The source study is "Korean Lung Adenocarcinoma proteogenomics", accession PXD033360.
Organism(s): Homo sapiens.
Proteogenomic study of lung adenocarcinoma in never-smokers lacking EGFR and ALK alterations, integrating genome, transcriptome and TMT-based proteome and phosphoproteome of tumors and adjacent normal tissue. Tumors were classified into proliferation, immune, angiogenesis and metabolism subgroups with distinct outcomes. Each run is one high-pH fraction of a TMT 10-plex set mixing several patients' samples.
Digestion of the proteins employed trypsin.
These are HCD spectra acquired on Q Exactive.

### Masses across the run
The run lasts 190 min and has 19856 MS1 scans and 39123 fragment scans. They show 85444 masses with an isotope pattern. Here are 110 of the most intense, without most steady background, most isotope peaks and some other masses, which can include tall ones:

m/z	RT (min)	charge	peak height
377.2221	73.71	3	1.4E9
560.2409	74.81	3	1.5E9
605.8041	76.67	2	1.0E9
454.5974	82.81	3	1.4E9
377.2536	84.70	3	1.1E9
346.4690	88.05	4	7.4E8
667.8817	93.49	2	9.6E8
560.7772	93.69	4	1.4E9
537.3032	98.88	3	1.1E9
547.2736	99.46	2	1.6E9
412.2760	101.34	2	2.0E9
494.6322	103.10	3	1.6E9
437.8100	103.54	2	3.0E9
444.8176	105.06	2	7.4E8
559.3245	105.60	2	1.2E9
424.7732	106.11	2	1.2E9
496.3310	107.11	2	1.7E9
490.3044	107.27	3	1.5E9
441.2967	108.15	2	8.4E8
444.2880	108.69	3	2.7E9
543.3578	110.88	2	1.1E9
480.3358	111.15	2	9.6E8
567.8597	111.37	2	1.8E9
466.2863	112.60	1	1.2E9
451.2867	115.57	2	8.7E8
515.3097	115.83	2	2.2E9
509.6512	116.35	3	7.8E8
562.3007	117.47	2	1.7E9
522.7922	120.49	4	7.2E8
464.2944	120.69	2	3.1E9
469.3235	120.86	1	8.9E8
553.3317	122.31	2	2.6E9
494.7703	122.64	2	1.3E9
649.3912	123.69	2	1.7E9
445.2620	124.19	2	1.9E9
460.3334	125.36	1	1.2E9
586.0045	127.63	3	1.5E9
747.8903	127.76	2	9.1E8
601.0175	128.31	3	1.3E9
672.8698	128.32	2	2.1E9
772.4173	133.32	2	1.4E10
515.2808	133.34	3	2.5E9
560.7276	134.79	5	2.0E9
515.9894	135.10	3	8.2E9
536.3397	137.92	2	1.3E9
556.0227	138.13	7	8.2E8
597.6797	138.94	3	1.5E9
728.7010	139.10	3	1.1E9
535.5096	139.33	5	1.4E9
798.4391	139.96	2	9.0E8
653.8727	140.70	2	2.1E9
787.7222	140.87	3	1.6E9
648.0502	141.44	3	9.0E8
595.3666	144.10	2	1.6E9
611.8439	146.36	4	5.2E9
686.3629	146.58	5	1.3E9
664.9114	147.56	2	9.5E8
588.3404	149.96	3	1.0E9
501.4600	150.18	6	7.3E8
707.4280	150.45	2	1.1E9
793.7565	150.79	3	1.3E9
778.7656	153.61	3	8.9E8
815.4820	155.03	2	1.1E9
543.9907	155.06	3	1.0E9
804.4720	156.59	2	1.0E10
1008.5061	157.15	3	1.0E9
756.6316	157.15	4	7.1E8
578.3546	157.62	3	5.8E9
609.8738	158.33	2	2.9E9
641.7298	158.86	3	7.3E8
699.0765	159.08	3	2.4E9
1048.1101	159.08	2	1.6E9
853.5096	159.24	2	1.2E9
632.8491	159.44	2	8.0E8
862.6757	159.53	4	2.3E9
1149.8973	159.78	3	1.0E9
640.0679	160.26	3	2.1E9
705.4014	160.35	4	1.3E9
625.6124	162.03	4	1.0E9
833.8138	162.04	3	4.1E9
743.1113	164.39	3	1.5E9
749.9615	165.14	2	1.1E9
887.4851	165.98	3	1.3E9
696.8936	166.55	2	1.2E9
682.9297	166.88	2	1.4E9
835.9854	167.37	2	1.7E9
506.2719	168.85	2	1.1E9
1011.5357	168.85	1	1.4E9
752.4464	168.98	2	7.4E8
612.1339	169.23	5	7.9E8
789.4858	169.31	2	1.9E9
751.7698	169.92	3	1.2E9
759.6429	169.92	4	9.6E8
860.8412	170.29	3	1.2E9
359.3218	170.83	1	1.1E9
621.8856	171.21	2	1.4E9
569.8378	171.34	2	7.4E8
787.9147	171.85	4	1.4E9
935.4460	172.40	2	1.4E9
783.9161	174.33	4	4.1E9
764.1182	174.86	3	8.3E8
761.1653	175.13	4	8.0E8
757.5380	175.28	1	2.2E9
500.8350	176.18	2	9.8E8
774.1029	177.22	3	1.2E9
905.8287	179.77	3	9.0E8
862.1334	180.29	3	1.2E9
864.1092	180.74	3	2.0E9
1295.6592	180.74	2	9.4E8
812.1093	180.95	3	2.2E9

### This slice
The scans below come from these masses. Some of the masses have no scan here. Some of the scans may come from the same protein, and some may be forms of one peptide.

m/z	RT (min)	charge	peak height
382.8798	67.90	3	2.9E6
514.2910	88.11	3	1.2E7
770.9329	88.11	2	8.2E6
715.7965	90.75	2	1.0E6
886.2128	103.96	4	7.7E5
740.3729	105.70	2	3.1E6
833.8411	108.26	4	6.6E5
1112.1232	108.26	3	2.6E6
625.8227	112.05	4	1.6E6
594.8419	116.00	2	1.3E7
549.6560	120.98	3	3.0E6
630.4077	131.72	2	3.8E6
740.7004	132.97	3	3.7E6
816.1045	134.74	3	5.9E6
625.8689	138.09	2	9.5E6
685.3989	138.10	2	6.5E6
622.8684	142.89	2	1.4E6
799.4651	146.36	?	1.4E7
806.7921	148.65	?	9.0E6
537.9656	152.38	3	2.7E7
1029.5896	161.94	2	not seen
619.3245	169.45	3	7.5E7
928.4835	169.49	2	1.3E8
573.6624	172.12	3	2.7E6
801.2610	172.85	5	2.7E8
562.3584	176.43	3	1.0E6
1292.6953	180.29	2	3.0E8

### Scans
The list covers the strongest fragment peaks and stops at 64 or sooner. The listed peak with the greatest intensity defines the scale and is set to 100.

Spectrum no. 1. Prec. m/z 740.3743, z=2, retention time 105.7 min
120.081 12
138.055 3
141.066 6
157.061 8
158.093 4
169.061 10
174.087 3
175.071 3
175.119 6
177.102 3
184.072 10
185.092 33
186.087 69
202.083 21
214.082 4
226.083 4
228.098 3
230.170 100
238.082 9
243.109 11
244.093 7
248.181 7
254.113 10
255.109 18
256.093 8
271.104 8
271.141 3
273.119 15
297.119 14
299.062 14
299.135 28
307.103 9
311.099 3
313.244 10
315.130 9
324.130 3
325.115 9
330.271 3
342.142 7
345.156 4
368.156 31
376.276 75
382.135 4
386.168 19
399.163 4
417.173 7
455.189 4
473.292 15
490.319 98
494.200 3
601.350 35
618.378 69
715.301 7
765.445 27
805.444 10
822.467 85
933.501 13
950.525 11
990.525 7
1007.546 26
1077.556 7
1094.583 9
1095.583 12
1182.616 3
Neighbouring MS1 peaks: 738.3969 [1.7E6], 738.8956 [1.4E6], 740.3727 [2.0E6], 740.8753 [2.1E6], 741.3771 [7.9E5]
Call: [+42.0106]-AANSSGQGFQNK[+229.1629]
Certainty: confident
Source protein: SOSS complex subunit C (INIP, Q9NRY2)
What each peak is: 230.17 tag ion | 490.32 y2 | 822.47 y5 | 376.28 y1 | 618.38 y3 | 186.09 internal-AN | 601.35 y3-NH3 | 185.09 b2 | 368.16 b4-H2O | 299.14 b3 | 765.45 y4 | 1007.55 y7 | 202.08 internal-NS | 386.17 b4 | 255.11 internal-ANS-H2O | 273.12 internal-ANS | 473.29 y2-NH3 | 933.50 y6-NH3 | 120.08 F immonium | 950.53 y6 | 243.11 internal-QN | 184.07 internal-NS-H2O | 805.44 y5-NH3 | 1094.58 y8 | 157.06 internal-SS-H2O | 715.30 b8 | 1077.56 y8-NH3 | 990.53 y7-NH3 | 455.19 b5-H2O | 158.09 internal-AN-CO | 174.09 internal-NS-CO | 271.14 a3 | 175.07 internal-SS

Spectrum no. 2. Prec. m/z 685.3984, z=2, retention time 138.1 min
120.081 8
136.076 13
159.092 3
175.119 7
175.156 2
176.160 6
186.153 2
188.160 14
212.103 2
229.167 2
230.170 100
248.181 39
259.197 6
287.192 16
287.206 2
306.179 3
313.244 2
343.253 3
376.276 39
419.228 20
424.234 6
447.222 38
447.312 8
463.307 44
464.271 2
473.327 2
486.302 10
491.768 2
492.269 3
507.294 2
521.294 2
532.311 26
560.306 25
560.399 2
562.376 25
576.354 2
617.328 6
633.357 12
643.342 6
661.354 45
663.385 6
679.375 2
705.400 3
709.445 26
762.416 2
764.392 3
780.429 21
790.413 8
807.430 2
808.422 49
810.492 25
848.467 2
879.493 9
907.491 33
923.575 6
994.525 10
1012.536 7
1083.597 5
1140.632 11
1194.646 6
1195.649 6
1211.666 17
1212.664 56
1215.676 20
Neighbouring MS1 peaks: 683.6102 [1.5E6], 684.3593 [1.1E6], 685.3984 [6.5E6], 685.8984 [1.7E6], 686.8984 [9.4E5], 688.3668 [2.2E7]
Call: [+229.1629]-GC[+57.0215]LTFVSK[+229.1629]
Certainty: confident
Source protein: Actin-related protein 2/3 complex subunit 1A (ARPC1A, Q92747)
What each peak is: 230.17 tag ion | 808.42 b5 | 661.35 b4 | 463.31 y2 | 376.28 y1 | 447.22 b2 | 907.49 b6 | 532.31 a3 | 709.45 y4 | 562.38 y3 | 810.49 y5 | 560.31 b3 | 780.43 a5 | 419.23 a2 | 287.19 b1 | 633.36 a4 | 994.53 b7 | 879.49 a6 | 790.41 b5-H2O | 120.08 F immonium | 923.58 y6 | 643.34 b4-H2O | 259.20 a1 | 1083.60 y7

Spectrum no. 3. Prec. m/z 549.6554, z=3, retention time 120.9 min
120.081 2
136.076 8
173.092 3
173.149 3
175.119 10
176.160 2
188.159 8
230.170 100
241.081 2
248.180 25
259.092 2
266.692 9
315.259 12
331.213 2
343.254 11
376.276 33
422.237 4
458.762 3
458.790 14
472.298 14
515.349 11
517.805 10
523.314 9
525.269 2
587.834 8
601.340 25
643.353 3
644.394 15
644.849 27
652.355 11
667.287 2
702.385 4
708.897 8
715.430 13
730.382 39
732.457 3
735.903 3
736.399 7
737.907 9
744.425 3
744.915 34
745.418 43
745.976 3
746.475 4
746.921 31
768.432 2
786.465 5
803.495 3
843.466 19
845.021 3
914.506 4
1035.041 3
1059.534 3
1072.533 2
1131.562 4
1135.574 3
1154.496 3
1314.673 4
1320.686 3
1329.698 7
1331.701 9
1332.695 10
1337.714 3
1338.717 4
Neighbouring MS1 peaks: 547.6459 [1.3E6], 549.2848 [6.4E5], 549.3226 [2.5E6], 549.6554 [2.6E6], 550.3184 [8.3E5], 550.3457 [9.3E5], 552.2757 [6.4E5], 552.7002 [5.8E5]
Call: [+229.1629]-LEEELAAERK[+229.1629] isolated at M+1
Certainty: confident
Source protein: CTTNBP2 N-terminal-like protein (CTTNBP2NL, Q9P2B4)
What each peak is: 230.17 tag ion | 730.38 b4 | 376.28 y1 | 601.34 b3 | 843.47 b5 | 644.39 y3-NH3 | 458.79 y6++ | 472.30 b2 | 715.43 y4-NH3 | 315.26 a1 | 343.25 b1 | 515.35 y2-NH3 | 652.36 y9++ | 523.31 y7++ | 266.69 y2++ | 587.83 y8++ | 786.47 y5-NH3 | 702.39 a4 | 914.51 b6 | 732.46 y4 | 643.35 y9-H2O++ | 803.50 y5 | 331.21 y3++

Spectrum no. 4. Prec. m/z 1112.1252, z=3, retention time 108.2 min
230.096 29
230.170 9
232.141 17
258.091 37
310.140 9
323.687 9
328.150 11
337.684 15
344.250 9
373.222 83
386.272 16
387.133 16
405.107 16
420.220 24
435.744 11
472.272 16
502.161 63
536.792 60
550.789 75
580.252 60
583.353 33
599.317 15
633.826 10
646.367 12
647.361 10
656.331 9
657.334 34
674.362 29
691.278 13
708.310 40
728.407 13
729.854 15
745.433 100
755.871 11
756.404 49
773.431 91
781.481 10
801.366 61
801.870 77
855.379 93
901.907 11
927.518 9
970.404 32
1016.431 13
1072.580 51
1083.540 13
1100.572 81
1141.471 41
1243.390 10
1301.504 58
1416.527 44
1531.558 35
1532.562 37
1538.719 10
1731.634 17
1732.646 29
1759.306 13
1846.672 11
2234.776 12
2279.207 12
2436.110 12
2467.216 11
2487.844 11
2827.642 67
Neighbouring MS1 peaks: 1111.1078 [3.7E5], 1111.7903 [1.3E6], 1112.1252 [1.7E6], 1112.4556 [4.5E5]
Call: [+229.1629]-RQC[+57.0215]VPTEPC[+57.0215]EDAEDDC[+57.0215]GNDFQC[+57.0215]STGR isolated at M+2
Certainty: confident
Source protein: Complement component C9 (C9, P02748)
What each peak is: 745.43 a4 | 855.38 y7 | 773.43 b4 | 1100.57 b7 | 801.87 b11++ iso1 | 550.79 b7++ | 502.16 internal-PC[+57.0215]ED | 801.37 b11++ | 580.25 y5 | 1301.50 y11 | 1072.58 a7 | 756.40 b4-NH3 | 1416.53 y12 | 1141.47 y10 | 708.31 y6 | 258.09 internal-PC[+57.0215] | 1532.56 y13 iso1 | 1531.56 y13 | 657.33 b3-NH3 | 970.40 y8 | 1732.65 y15 iso1 | 674.36 b3 | 230.10 internal-PC[+57.0215]-CO | 420.22 y4 | 232.14 y2 | 1731.63 y15 | 387.13 internal-EPC[+57.0215] | 405.11 internal-C[+57.0215]ED | 386.27 b1 | 337.68 b3++ | 599.32 b8++ | 1016.43 b15++ | 691.28 y6-NH3 | 1083.54 b7-NH3 | 646.37 a3 | 435.74 b5++ | 1846.67 y16 | 328.15 internal-PTE | 310.14 internal-PTE-H2O | 230.17 tag ion

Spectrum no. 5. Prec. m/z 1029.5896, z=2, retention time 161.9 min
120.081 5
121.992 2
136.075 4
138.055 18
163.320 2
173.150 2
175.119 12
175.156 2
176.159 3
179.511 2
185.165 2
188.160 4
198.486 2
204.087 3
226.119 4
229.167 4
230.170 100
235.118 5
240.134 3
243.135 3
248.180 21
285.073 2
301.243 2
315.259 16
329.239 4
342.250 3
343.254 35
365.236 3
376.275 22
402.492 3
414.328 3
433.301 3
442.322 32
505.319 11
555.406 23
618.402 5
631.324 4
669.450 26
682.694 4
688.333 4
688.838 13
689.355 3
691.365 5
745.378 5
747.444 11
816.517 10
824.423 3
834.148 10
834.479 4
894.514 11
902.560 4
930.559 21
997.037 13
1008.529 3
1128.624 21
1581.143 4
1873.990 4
Call: [+229.1629]-IVLNFNPHFEIEK[+229.1629]
Certainty: confident
Source protein: Neuropilin-2 (NRP2, O60462)
What each peak is: 230.17 tag ion | 343.25 b1 | 442.32 b2 | 669.45 b4 | 555.41 b3 | 376.28 y1 | 930.56 b6 | 1128.62 y7 | 315.26 a1 | 505.32 y2 | 747.44 y4 | 894.51 y5 | 816.52 b5 | 120.08 F immonium | 618.40 y3 | 235.12 internal-PH | 902.56 a6 | 414.33 a2 | 243.14 internal-EI

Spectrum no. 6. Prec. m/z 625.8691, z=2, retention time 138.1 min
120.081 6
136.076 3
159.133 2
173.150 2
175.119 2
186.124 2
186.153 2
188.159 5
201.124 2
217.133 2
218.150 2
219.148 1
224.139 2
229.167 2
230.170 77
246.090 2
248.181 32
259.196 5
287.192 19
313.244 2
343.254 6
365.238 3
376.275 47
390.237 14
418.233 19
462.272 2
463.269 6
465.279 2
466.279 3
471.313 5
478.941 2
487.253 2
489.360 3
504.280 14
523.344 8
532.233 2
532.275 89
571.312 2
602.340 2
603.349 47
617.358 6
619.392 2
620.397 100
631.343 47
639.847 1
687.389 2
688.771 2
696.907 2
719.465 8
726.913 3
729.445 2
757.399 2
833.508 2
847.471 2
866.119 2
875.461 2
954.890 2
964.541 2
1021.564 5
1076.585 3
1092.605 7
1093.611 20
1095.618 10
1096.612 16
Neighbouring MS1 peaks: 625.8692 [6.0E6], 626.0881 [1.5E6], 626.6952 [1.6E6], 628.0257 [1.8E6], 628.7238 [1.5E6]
Call: [+229.1629]-GMNVPFK[+229.1629]
Certainty: confident
Source protein: Ragulator complex protein LAMTOR4 (LAMTOR4, Q0VGL1)
What each peak is: 620.40 y3 | 532.28 b3 | 230.17 tag ion | 376.28 y1 | 603.35 a4 | 631.34 b4 | 418.23 b2 | 287.19 b1 | 390.24 a2 | 504.28 a3 | 719.47 y4 | 523.34 y2 | 120.08 F immonium | 617.36 precursor-NH3++ | 259.20 a1 | 875.46 b6 | 847.47 a6 | 246.09 internal-MN | 833.51 y5 | 964.54 y6

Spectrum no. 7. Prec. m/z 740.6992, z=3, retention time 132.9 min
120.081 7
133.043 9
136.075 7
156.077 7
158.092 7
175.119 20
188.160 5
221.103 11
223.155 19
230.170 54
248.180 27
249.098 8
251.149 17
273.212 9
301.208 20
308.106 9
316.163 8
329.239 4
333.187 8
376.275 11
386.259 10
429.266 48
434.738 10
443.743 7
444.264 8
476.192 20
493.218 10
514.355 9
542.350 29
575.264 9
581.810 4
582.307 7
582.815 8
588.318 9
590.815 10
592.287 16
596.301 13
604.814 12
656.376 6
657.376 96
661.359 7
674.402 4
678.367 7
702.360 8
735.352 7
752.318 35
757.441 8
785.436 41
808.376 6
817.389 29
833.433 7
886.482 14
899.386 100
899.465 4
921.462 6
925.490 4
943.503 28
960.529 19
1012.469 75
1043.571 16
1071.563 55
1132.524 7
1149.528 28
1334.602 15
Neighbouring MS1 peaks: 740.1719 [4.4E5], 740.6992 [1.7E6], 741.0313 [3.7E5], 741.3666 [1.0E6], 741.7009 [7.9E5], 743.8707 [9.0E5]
Call: [+229.1629]-AQLDQTGQHLFC[+57.0215]VC[+57.0215]GTR
Certainty: confident
Source protein: Transducin beta-like protein 3 (TBL3, Q12788)
What each peak is: 899.39 y7 | 657.38 b4 | 1012.47 y8 | 1071.56 b8 | 230.17 tag ion | 429.27 b2 | 785.44 b5 | 752.32 y6 | 542.35 b3 | 943.50 b7 | 1149.53 y9 | 301.21 b1 | 175.12 y1 | 476.19 y4-NH3 | 223.16 internal-HL-CO | 251.15 internal-HL | 1043.57 a8 | 592.29 y5 | 1334.60 y11 | 886.48 b6 | 596.30 b9-NH3++ | 604.81 b9++ | 493.22 y4 | 308.11 internal-FC[+57.0215] | 575.26 y9++ | 514.36 a3 | 133.04 C(cam) immonium | 273.21 a1 | 757.44 a5 | 316.16 y3-NH3 | 333.19 y3 | 120.08 F immonium | 158.09 y1-NH3 | 661.36 b10++ | 925.49 b7-H2O

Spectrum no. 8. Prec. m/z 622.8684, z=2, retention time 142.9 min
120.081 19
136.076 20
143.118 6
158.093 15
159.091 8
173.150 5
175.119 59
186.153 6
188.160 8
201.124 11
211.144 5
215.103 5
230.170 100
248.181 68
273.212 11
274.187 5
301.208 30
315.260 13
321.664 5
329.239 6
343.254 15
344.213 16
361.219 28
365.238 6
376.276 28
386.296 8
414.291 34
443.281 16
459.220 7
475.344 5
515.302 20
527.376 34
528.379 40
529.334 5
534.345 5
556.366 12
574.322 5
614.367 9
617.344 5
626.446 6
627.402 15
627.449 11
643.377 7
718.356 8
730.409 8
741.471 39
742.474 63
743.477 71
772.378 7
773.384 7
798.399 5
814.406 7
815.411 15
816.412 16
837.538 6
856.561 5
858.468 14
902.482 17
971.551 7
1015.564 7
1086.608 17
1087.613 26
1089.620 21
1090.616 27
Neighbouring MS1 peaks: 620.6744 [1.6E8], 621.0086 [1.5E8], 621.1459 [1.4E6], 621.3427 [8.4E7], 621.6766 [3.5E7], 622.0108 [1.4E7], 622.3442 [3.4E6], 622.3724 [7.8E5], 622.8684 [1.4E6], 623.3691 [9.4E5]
Call: [+229.1629]-IWNSQLVR
Certainty: confident
Source protein: Nitric oxide synthase 3 (NOS3, P29474)
What each peak is: 230.17 tag ion | 175.12 y1 | 902.48 y7 | 158.09 y1-NH3 | 343.25 b1 | 858.47 b5 | 315.26 a1 | 159.09 W immonium | 730.41 b4 | 643.38 b3 | 971.55 b6 | 274.19 y2 | 529.33 b2

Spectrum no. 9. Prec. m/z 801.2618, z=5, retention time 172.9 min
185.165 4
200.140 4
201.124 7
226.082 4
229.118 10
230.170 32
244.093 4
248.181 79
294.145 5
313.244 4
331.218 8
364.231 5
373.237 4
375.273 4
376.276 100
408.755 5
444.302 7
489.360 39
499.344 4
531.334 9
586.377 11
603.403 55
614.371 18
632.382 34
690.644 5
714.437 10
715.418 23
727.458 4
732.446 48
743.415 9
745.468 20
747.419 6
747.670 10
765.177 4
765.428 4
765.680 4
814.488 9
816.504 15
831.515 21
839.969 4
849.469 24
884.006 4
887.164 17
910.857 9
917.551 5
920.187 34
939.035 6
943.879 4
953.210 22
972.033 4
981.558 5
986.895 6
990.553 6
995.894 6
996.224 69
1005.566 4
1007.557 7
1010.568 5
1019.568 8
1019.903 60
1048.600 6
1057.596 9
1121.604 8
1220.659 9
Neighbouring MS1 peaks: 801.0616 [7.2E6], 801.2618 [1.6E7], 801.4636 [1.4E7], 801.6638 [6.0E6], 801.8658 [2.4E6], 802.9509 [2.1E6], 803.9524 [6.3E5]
Call: [+229.1629]-TLSTIATSTDAASVVHSTDLVVEAIVENLK[+229.1629]VK[+229.1629] isolated at M+3
Certainty: leaning
Next best: [+229.1629]-TLSTIATSTDAASVVHSTDLVVEAIVEN[+0.9840]LK[+229.1629]VK[+229.1629] isolated at M+2, doubtful
The extra dalton could be deamidation or an isotope peak.
Source protein: Hydroxyacyl-coenzyme A dehydrogenase, mitochondrial (HADH, Q16836)
What each peak is, assuming the first: 376.28 y1 | 632.38 b4 | 230.17 tag ion | 745.47 b5 | 614.37 b4-H2O | 816.50 b6 | 586.38 y6-NH3++ | 714.44 internal-ENLK[+229.1629] | 531.33 b3 | 1220.66 b10 | 331.22 b1 | 444.30 b2 | 917.55 b7 | 727.46 b5-H2O

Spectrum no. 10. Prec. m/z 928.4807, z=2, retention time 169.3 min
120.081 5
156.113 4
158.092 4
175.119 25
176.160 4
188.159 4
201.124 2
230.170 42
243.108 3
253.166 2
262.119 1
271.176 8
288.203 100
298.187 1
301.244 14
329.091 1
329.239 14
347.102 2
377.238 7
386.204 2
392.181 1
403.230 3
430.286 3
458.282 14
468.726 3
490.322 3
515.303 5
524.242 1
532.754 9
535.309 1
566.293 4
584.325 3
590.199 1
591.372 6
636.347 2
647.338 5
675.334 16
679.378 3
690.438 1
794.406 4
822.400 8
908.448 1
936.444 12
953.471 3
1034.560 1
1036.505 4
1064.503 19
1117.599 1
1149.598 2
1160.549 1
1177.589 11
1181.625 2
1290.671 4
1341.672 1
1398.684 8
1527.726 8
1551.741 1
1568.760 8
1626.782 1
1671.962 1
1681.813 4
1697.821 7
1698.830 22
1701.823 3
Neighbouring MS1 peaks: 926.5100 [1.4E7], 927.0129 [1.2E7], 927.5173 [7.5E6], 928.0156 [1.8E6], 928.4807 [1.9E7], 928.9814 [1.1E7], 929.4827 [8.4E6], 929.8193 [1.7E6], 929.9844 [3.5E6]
Call: [+229.1629]-VEGC[+57.0215]FNQLLYDIR
Certainty: confident
Source protein: Tetraspanin-1 (TSPAN1, O60635)
What each peak is: 288.20 y2 | 230.17 tag ion | 175.12 y1 | 1064.50 b7 | 675.33 b4 | 458.28 b2 | 301.24 a1 | 329.24 b1 | 936.44 b6 | 1177.59 b8 | 271.18 y2-NH3 | 822.40 b5 | 1568.76 b11 | 1398.68 y11 | 1527.73 y12 | 647.34 a4 | 515.30 b3 | 120.08 F immonium | 158.09 y1-NH3 | 794.41 a5 | 1290.67 b9 | 1036.51 a7 | 566.29 y4 | 430.29 a2 | 243.11 internal-NQ | 679.38 y5 | 403.23 y3 | 347.10 internal-EGC[+57.0215] | 1149.60 a8 | 1181.63 y9 | 386.20 y3-NH3 | 262.12 internal-FN | 329.09 internal-EGC[+57.0215]-H2O | 392.18 internal-LYD | 1341.67 y10 | 1034.56 y8 | 908.45 a6 | 1551.74 b11-NH3

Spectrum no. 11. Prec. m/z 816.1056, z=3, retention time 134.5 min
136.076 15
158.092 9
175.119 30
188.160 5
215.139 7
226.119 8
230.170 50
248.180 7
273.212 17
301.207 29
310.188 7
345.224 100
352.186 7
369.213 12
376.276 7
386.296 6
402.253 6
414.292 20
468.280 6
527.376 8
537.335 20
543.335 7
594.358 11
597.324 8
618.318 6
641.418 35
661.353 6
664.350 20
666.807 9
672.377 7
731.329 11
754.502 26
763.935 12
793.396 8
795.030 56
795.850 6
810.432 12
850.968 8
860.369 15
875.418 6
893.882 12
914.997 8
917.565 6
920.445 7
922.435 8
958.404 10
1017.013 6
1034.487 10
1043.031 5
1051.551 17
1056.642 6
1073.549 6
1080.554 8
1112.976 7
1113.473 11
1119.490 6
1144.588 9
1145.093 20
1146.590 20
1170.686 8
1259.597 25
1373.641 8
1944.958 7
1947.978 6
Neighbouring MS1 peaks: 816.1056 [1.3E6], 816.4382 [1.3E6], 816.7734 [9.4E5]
Call: [+229.1629]-ALLNIYRNPQNSSQSADGLR
Certainty: confident
Source protein: Splicing factor U2AF 35 kDa subunit (U2AF1, Q01081)
What each peak is: 345.22 y3 | 230.17 tag ion | 641.42 b4 | 175.12 y1 | 301.21 b1 | 754.50 b5 | 1259.60 y12 | 537.34 b7++ | 414.29 b2 | 1051.55 b17++ | 273.21 a1 | 136.08 Y immonium | 763.94 b11++ | 810.43 precursor-NH3+++ | 594.36 b8++ | 1034.49 y10 | 158.09 y1-NH3 | 915.00 b14++ | 527.38 b3 | 850.97 b13++ | 226.12 internal-PQ | 1373.64 y13 | 1170.69 b8-NH3 | 920.45 y9 | 386.30 a2 | 618.32 y6 | 1073.55 y19++ | 1017.01 y18++ | 917.57 b6 | 1056.64 b7-NH3 | 1043.03 b17-NH3++

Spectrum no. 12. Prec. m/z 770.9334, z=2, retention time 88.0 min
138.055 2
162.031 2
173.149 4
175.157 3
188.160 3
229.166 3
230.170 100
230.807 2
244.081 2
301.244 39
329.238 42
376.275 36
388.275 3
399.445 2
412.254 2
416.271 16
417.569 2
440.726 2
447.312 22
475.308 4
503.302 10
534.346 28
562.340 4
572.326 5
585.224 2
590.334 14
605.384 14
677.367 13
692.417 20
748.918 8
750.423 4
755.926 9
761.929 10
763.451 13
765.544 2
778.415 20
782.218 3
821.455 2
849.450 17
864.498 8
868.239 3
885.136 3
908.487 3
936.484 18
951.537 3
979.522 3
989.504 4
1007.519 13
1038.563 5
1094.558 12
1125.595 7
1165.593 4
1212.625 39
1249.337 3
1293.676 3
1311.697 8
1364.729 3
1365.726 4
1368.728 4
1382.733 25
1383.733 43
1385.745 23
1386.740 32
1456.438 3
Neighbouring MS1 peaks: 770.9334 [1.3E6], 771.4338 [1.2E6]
Call: [+229.1629]-VSSSSTASASAK[+229.1629]
Certainty: confident
Source protein: Hydroxyacyl-coenzyme A dehydrogenase, mitochondrial (HADH, Q16836)
What each peak is: 230.17 tag ion | 329.24 b1 | 301.24 a1 | 1212.63 y11 | 376.28 y1 | 534.35 y3 | 447.31 y2 | 778.42 b6 | 692.42 y5 | 936.48 b8 | 849.45 b7 | 416.27 b2 | 605.38 y4 | 590.33 b4 | 1007.52 b9 | 677.37 b5 | 763.45 y6 | 1094.56 b10 | 503.30 b3 | 761.93 precursor-H2O++ | 864.50 y7 | 1125.60 y10 | 572.33 b4-H2O | 1038.56 y9 | 1165.59 b11 | 562.34 a4 | 475.31 a3 | 750.42 a6 | 989.50 b9-H2O | 979.52 a9 | 908.49 a8 | 388.28 a2 | 951.54 y8 | 821.46 a7

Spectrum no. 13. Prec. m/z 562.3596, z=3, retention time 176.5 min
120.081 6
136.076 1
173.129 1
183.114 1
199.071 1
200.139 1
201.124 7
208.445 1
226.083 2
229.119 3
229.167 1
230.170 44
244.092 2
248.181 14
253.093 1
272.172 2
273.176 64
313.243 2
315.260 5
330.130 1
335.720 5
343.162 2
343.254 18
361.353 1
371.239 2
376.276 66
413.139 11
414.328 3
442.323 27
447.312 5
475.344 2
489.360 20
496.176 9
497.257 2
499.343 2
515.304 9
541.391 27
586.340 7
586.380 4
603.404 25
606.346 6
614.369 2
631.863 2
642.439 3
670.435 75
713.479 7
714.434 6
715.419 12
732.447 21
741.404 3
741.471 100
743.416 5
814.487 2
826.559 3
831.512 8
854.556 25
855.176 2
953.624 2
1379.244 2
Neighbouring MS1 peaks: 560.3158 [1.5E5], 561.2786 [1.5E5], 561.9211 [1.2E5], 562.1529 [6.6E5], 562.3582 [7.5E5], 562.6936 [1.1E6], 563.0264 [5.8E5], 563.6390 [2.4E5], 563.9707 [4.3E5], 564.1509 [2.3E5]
Call: [+229.1629]-LVVEAIVENLK[+229.1629]
Certainty: confident
Source protein: Hydroxyacyl-coenzyme A dehydrogenase, mitochondrial (HADH, Q16836)
What each peak is: 741.47 b5 | 670.44 b4 | 376.28 y1 | 230.17 tag ion | 442.32 b2 | 541.39 b3 | 603.40 y3 | 854.56 b6 | 732.45 y4 | 489.36 y2 | 343.25 b1 | 715.42 y4-NH3 | 831.51 y5 | 713.48 a5 | 201.12 internal-VE-CO | 714.43 y4-H2O | 315.26 a1 | 586.38 y3-NH3 | 414.33 a2 | 826.56 a6 | 642.44 a4 | 229.12 internal-VE | 343.16 internal-VEN | 814.49 y5-NH3 | 953.62 b7 | 244.09 internal-EN | 226.08 internal-EN-H2O

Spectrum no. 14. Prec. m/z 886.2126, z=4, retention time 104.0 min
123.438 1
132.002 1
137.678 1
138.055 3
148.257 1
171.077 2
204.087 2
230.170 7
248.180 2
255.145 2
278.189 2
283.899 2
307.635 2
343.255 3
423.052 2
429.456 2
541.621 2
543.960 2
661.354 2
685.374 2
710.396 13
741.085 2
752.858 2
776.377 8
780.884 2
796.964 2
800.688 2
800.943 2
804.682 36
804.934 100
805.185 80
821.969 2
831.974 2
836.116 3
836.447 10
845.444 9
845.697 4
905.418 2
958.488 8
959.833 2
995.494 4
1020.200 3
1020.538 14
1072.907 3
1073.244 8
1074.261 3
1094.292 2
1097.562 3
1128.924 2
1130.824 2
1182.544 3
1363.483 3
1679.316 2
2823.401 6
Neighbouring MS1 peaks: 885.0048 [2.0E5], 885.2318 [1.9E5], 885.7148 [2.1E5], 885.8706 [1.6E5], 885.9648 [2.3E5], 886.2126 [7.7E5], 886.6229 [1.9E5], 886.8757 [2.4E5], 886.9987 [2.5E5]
Call: unidentified

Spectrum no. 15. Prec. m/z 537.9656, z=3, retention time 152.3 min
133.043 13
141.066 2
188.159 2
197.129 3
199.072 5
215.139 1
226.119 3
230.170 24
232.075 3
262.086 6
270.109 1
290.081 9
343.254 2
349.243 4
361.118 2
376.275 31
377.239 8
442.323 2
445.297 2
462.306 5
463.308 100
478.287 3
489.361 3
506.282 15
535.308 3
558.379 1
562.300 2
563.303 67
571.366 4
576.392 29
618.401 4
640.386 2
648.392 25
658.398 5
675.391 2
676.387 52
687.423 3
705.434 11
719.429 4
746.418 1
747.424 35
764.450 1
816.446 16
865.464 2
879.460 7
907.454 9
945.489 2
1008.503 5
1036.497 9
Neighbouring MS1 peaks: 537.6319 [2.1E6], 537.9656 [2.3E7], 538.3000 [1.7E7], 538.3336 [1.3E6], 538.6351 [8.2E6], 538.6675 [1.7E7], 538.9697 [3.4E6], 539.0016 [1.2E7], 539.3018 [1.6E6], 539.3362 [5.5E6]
Call: [+229.1629]-FEGIAC[+57.0215]EISK[+229.1629]
Certainty: confident
Source protein: Complement component C9 (C9, P02748)
What each peak is: 463.31 y2 | 563.30 b3 | 676.39 b4 | 747.42 b5 | 376.28 y1 | 576.39 y3 | 648.39 a4 | 230.17 tag ion | 506.28 b2 | 133.04 C(cam) immonium | 705.43 y4 | 290.08 internal-C[+57.0215]E | 1036.50 b7 | 907.45 b6 | 377.24 b1 | 879.46 a6 | 262.09 internal-C[+57.0215]E-CO | 1008.50 a7 | 719.43 a5 | 349.24 a1 | 232.08 internal-AC[+57.0215] | 687.42 y4-H2O | 478.29 a2 | 535.31 a3 | 865.46 y5 | 445.30 y2-H2O | 361.12 internal-AC[+57.0215]E | 558.38 y3-H2O

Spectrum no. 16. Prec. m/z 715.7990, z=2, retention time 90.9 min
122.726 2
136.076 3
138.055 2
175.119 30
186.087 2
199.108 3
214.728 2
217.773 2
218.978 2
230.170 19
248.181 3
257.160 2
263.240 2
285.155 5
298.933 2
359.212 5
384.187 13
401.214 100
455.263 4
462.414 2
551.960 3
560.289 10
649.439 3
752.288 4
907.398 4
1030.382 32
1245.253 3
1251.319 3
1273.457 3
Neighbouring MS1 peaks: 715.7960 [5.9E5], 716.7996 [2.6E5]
Call: unidentified

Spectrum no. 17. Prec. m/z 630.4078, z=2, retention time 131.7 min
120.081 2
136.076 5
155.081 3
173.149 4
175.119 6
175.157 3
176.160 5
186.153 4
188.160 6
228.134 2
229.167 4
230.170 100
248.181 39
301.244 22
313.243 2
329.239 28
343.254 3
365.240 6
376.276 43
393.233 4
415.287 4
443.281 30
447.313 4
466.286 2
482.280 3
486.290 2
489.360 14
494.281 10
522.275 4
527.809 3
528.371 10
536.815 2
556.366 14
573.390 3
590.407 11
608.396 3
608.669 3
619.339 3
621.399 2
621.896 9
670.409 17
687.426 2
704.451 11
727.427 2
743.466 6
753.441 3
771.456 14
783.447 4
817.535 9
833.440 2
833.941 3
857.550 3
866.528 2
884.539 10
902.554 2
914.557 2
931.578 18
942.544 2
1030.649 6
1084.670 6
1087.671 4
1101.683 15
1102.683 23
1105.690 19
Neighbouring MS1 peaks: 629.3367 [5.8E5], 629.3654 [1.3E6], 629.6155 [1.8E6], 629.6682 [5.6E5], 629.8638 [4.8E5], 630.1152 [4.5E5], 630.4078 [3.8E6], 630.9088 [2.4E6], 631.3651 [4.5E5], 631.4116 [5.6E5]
Call: [+229.1629]-VNLNTIK[+229.1629]
Certainty: confident
Source protein: Suppressor of SWI4 1 homolog (PPAN, Q9NQ55)
What each peak is: 230.17 tag ion | 376.28 y1 | 443.28 b2 | 329.24 b1 | 301.24 a1 | 931.58 y6 | 670.41 b4 | 771.46 b5 | 556.37 b3 | 489.36 y2 | 704.45 y4 | 590.41 y3 | 884.54 b6 | 528.37 a3 | 817.54 y5 | 621.90 precursor-NH3++ | 743.47 a5 | 415.29 a2 | 753.44 b5-H2O | 866.53 b6-H2O | 687.43 y4-NH3 | 621.40 precursor-H2O++ | 228.13 internal-NL | 914.56 y6-NH3

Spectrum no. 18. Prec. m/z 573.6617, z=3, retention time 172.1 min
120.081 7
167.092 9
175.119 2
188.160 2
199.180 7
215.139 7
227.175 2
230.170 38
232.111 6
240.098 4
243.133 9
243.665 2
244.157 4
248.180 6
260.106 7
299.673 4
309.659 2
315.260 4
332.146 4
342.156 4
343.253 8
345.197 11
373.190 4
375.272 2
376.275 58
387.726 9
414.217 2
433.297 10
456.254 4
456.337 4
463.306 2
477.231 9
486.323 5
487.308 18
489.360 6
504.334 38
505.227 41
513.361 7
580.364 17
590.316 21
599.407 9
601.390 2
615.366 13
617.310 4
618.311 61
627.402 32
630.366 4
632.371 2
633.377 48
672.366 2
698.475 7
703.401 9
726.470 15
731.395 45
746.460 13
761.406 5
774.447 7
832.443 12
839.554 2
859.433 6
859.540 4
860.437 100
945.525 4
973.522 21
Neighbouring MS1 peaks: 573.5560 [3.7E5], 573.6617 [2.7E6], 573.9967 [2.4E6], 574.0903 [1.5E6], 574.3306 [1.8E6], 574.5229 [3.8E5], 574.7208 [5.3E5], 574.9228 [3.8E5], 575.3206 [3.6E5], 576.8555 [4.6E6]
Call: [+229.1629]-DC[+57.0215]LLELIEQK[+229.1629]
Certainty: confident
Source protein: Queuosine 5'-phosphate N-glycosylase/hydrolase (QNG1, Q5T6V5)
What each peak is: 860.44 b5 | 618.31 b3 | 376.28 y1 | 633.38 y3 | 731.40 b4 | 505.23 b2 | 504.33 y2 | 230.17 tag ion | 973.52 b6 | 590.32 a3 | 487.31 y2-NH3 | 746.46 y4 | 615.37 y3-H2O | 832.44 a5 | 345.20 b1 | 477.23 a2 | 703.40 a4 | 243.13 internal-LE | 199.18 internal-LL-CO | 215.14 internal-LE-CO | 486.32 y2-H2O | 244.16 y2-NH3++ | 945.53 a6 | 859.54 y5 | 227.18 internal-LL

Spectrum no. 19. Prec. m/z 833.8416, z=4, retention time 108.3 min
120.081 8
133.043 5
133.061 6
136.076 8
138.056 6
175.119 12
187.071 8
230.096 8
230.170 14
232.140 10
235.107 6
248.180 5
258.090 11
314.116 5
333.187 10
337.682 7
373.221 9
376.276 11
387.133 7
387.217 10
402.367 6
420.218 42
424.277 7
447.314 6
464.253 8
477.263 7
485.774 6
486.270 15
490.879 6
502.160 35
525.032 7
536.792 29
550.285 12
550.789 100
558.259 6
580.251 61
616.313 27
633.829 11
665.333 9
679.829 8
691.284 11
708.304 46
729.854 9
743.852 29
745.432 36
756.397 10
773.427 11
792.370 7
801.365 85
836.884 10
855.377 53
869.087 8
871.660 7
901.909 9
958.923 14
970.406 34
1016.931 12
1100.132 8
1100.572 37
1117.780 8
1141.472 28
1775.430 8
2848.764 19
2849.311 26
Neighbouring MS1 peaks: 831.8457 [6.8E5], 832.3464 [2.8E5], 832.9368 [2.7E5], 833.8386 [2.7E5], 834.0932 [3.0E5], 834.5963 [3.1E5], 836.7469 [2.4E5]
Call: [+229.1629]-RQC[+57.0215]VPTEPC[+57.0215]EDAEDDC[+57.0215]GNDFQC[+57.0215]STGR
Certainty: confident
Source protein: Complement component C9 (C9, P02748)
What each peak is: 550.79 b7++ | 801.37 b11++ | 580.25 y5 | 855.38 y7 | 708.30 y6 | 420.22 y4 | 1100.57 b7 | 745.43 a4 | 502.16 internal-PC[+57.0215]ED | 970.41 y8 | 743.85 b10++ | 1141.47 y10 | 486.27 b6++ | 958.92 b14++ | 230.17 tag ion | 175.12 y1 | 773.43 b4 | 691.28 y6-NH3 | 258.09 internal-PC[+57.0215] | 836.88 b12++ | 333.19 y3 | 756.40 b4-NH3 | 387.22 b4++ | 232.14 y2 | 230.10 internal-PC[+57.0215]-CO | 120.08 F immonium | 187.07 internal-DA | 387.13 internal-EPC[+57.0215] | 477.26 b6-H2O++ | 337.68 b3++ | 133.04 C(cam) immonium

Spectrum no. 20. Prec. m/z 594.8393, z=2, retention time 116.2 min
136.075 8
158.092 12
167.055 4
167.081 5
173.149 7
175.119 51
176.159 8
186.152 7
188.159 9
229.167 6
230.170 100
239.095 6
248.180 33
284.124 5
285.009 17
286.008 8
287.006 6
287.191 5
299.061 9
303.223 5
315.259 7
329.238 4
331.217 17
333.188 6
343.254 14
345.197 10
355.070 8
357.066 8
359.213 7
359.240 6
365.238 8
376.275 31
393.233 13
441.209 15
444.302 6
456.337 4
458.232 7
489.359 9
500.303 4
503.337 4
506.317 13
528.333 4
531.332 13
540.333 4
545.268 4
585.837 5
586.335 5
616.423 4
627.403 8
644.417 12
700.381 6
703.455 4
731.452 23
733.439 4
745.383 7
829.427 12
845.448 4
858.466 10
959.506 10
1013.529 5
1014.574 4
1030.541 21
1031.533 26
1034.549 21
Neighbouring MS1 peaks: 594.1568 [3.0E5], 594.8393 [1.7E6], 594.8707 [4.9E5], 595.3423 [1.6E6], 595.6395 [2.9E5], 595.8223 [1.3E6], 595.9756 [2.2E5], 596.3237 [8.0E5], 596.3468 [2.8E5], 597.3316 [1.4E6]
Call: [+229.1629]-TLSLSPGER
Certainty: confident
Source protein: Immunoglobulin kappa variable 3D-11 (IGKV3D-11, A0A0A0MRZ8) (or a close relative)
What each peak is: 230.17 tag ion | 175.12 y1 | 731.45 b5 | 331.22 b1 | 441.21 y4-NH3 | 531.33 b3 | 158.09 y1-NH3 | 644.42 b4 | 858.47 y8 | 745.38 y7 | 458.23 y4 | 444.30 b2 | 284.12 internal-PGE | 586.34 precursor-NH3++ | 303.22 a1 | 585.84 precursor-H2O++ | 703.46 a5 | 545.27 y5 | 616.42 a4 | 503.34 a3 | 1014.57 b8

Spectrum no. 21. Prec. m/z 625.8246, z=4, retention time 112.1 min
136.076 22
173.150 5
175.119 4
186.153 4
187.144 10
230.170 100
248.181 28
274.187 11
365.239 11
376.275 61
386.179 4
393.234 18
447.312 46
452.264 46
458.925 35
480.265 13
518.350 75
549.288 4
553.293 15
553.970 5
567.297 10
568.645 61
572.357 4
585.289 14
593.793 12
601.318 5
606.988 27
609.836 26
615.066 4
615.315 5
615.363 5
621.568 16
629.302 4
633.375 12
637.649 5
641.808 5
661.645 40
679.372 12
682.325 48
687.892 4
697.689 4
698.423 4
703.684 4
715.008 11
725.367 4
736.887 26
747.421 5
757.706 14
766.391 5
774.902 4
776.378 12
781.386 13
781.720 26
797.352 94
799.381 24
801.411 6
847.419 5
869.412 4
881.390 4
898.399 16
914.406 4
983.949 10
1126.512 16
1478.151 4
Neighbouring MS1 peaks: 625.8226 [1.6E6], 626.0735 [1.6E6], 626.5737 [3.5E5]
Call: [+229.1629]-YSSDDTLDRISDRNDAAK[+229.1629]
Certainty: confident
Source protein: Sciellin (SCEL, O95171)
What each peak is: 230.17 tag ion | 797.35 b5 | 518.35 y3 | 376.28 y1 | 568.65 y13+++ | 682.33 b4 | 452.26 y6++ | 447.31 y2 | 661.65 b15+++ | 458.93 y10+++ | 606.99 y14+++ | 609.84 y9++ | 736.89 y11-NH3++ | 799.38 b12++ | 136.08 Y immonium | 393.23 b1 | 898.40 b6 | 621.57 precursor-NH3++++ | 1126.51 b8 | 553.29 y8++ | 585.29 b13+++ | 480.27 b2 | 679.37 y10-NH3++ | 633.38 y4 | 365.24 a1 | 567.30 b3 | 601.32 y9-NH3++ | 747.42 y5 | 615.36 y4-H2O | 641.81 b9++ | 687.89 y10++ | 549.29 b3-H2O | 386.18 internal-DRN

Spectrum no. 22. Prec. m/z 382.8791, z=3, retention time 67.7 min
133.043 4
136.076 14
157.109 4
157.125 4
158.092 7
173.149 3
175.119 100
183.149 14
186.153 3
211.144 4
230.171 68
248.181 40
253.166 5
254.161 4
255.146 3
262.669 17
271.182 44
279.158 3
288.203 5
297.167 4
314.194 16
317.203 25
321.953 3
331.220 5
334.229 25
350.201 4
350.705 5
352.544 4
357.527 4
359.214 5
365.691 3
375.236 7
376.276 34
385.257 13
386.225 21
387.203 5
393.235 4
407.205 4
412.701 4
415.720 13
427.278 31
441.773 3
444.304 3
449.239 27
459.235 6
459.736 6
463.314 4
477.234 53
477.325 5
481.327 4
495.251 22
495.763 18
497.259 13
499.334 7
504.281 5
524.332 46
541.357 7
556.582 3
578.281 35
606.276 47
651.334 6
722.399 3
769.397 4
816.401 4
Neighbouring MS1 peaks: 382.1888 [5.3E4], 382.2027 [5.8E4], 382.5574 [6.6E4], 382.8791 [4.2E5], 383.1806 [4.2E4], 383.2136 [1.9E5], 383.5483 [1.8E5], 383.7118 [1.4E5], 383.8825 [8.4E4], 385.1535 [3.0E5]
Call: [+229.1629]-SC[+57.0215]EPIRR
Certainty: confident
Source protein: Deoxynucleotidyltransferase terminal-interacting protein 1 (DNTTIP1, Q9H147)
What each peak is: 175.12 y1 | 230.17 tag ion | 477.23 b2 | 606.28 b3 | 524.33 y4-NH3 | 271.18 y4++ | 578.28 a3 | 427.28 y3-NH3 | 449.24 a2 | 317.20 b1 | 262.67 y4-NH3++ | 314.19 y2-NH3 | 183.15 internal-PI-CO | 415.72 y6++ | 541.36 y4 | 158.09 y1-NH3 | 331.22 y2 | 157.11 y1-H2O | 407.21 y6-NH3++ | 211.14 internal-PI | 133.04 C(cam) immonium | 444.30 y3

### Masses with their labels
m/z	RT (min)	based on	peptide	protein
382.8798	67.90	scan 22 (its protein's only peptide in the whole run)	[+229.1629]-SC[+57.0215]EPIRR	DNTTIP1 (rests on one peptide)
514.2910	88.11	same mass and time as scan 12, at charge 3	[+229.1629]-VSSSSTASASAK[+229.1629]	HADH
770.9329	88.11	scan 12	[+229.1629]-VSSSSTASASAK[+229.1629]	HADH
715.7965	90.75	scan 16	not assigned	-
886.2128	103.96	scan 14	not assigned	-
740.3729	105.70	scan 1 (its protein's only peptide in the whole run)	[+42.0106]-AANSSGQGFQNK[+229.1629]	INIP (rests on one peptide)
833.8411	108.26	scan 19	[+229.1629]-RQC[+57.0215]VPTEPC[+57.0215]EDAEDDC[+57.0215]GNDFQC[+57.0215]STGR	C9
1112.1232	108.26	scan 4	[+229.1629]-RQC[+57.0215]VPTEPC[+57.0215]EDAEDDC[+57.0215]GNDFQC[+57.0215]STGR isolated at M+2	C9
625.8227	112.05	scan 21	[+229.1629]-YSSDDTLDRISDRNDAAK[+229.1629]	SCEL
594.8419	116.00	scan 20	[+229.1629]-TLSLSPGER	IGKV3D-11 (or a close relative)
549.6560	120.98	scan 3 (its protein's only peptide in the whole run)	[+229.1629]-LEEELAAERK[+229.1629] isolated at M+1	CTTNBP2NL (rests on one peptide)
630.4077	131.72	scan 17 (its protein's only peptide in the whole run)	[+229.1629]-VNLNTIK[+229.1629]	PPAN (rests on one peptide)
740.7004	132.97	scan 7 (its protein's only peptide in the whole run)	[+229.1629]-AQLDQTGQHLFC[+57.0215]VC[+57.0215]GTR	TBL3 (rests on one peptide)
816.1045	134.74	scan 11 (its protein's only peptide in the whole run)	[+229.1629]-ALLNIYRNPQNSSQSADGLR	U2AF1 (rests on one peptide)
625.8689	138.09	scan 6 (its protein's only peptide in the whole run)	[+229.1629]-GMNVPFK[+229.1629]	LAMTOR4 (rests on one peptide)
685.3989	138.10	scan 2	[+229.1629]-GC[+57.0215]LTFVSK[+229.1629]	ARPC1A
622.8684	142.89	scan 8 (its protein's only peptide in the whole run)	[+229.1629]-IWNSQLVR	NOS3 (rests on one peptide)
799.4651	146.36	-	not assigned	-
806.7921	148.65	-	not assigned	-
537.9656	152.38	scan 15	[+229.1629]-FEGIAC[+57.0215]EISK[+229.1629]	C9
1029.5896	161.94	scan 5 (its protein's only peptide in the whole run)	[+229.1629]-IVLNFNPHFEIEK[+229.1629]	NRP2 (rests on one peptide)
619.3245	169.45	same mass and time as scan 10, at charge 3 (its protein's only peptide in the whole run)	[+229.1629]-VEGC[+57.0215]FNQLLYDIR	TSPAN1 (rests on one peptide)
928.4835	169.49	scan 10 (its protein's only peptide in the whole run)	[+229.1629]-VEGC[+57.0215]FNQLLYDIR	TSPAN1 (rests on one peptide)
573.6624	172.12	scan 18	[+229.1629]-DC[+57.0215]LLELIEQK[+229.1629]	QNG1
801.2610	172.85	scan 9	[+229.1629]-TLSTIATSTDAASVVHSTDLVVEAIVENLK[+229.1629]VK[+229.1629] isolated at M+3 (uncertain)	HADH
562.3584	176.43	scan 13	[+229.1629]-LVVEAIVENLK[+229.1629]	HADH
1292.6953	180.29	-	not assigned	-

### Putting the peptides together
- Scans 4, 15 and 19: 2 peptides of Complement component C9 (C9, P02748). These scans cover residues 86-111 and 534-543 of its 559 residues.
- Scans 9, 12 and 13: 3 peptides of Hydroxyacyl-coenzyme A dehydrogenase, mitochondrial (HADH, Q16836). These scans cover residues 12-23 and 96-127 of its 314 residues.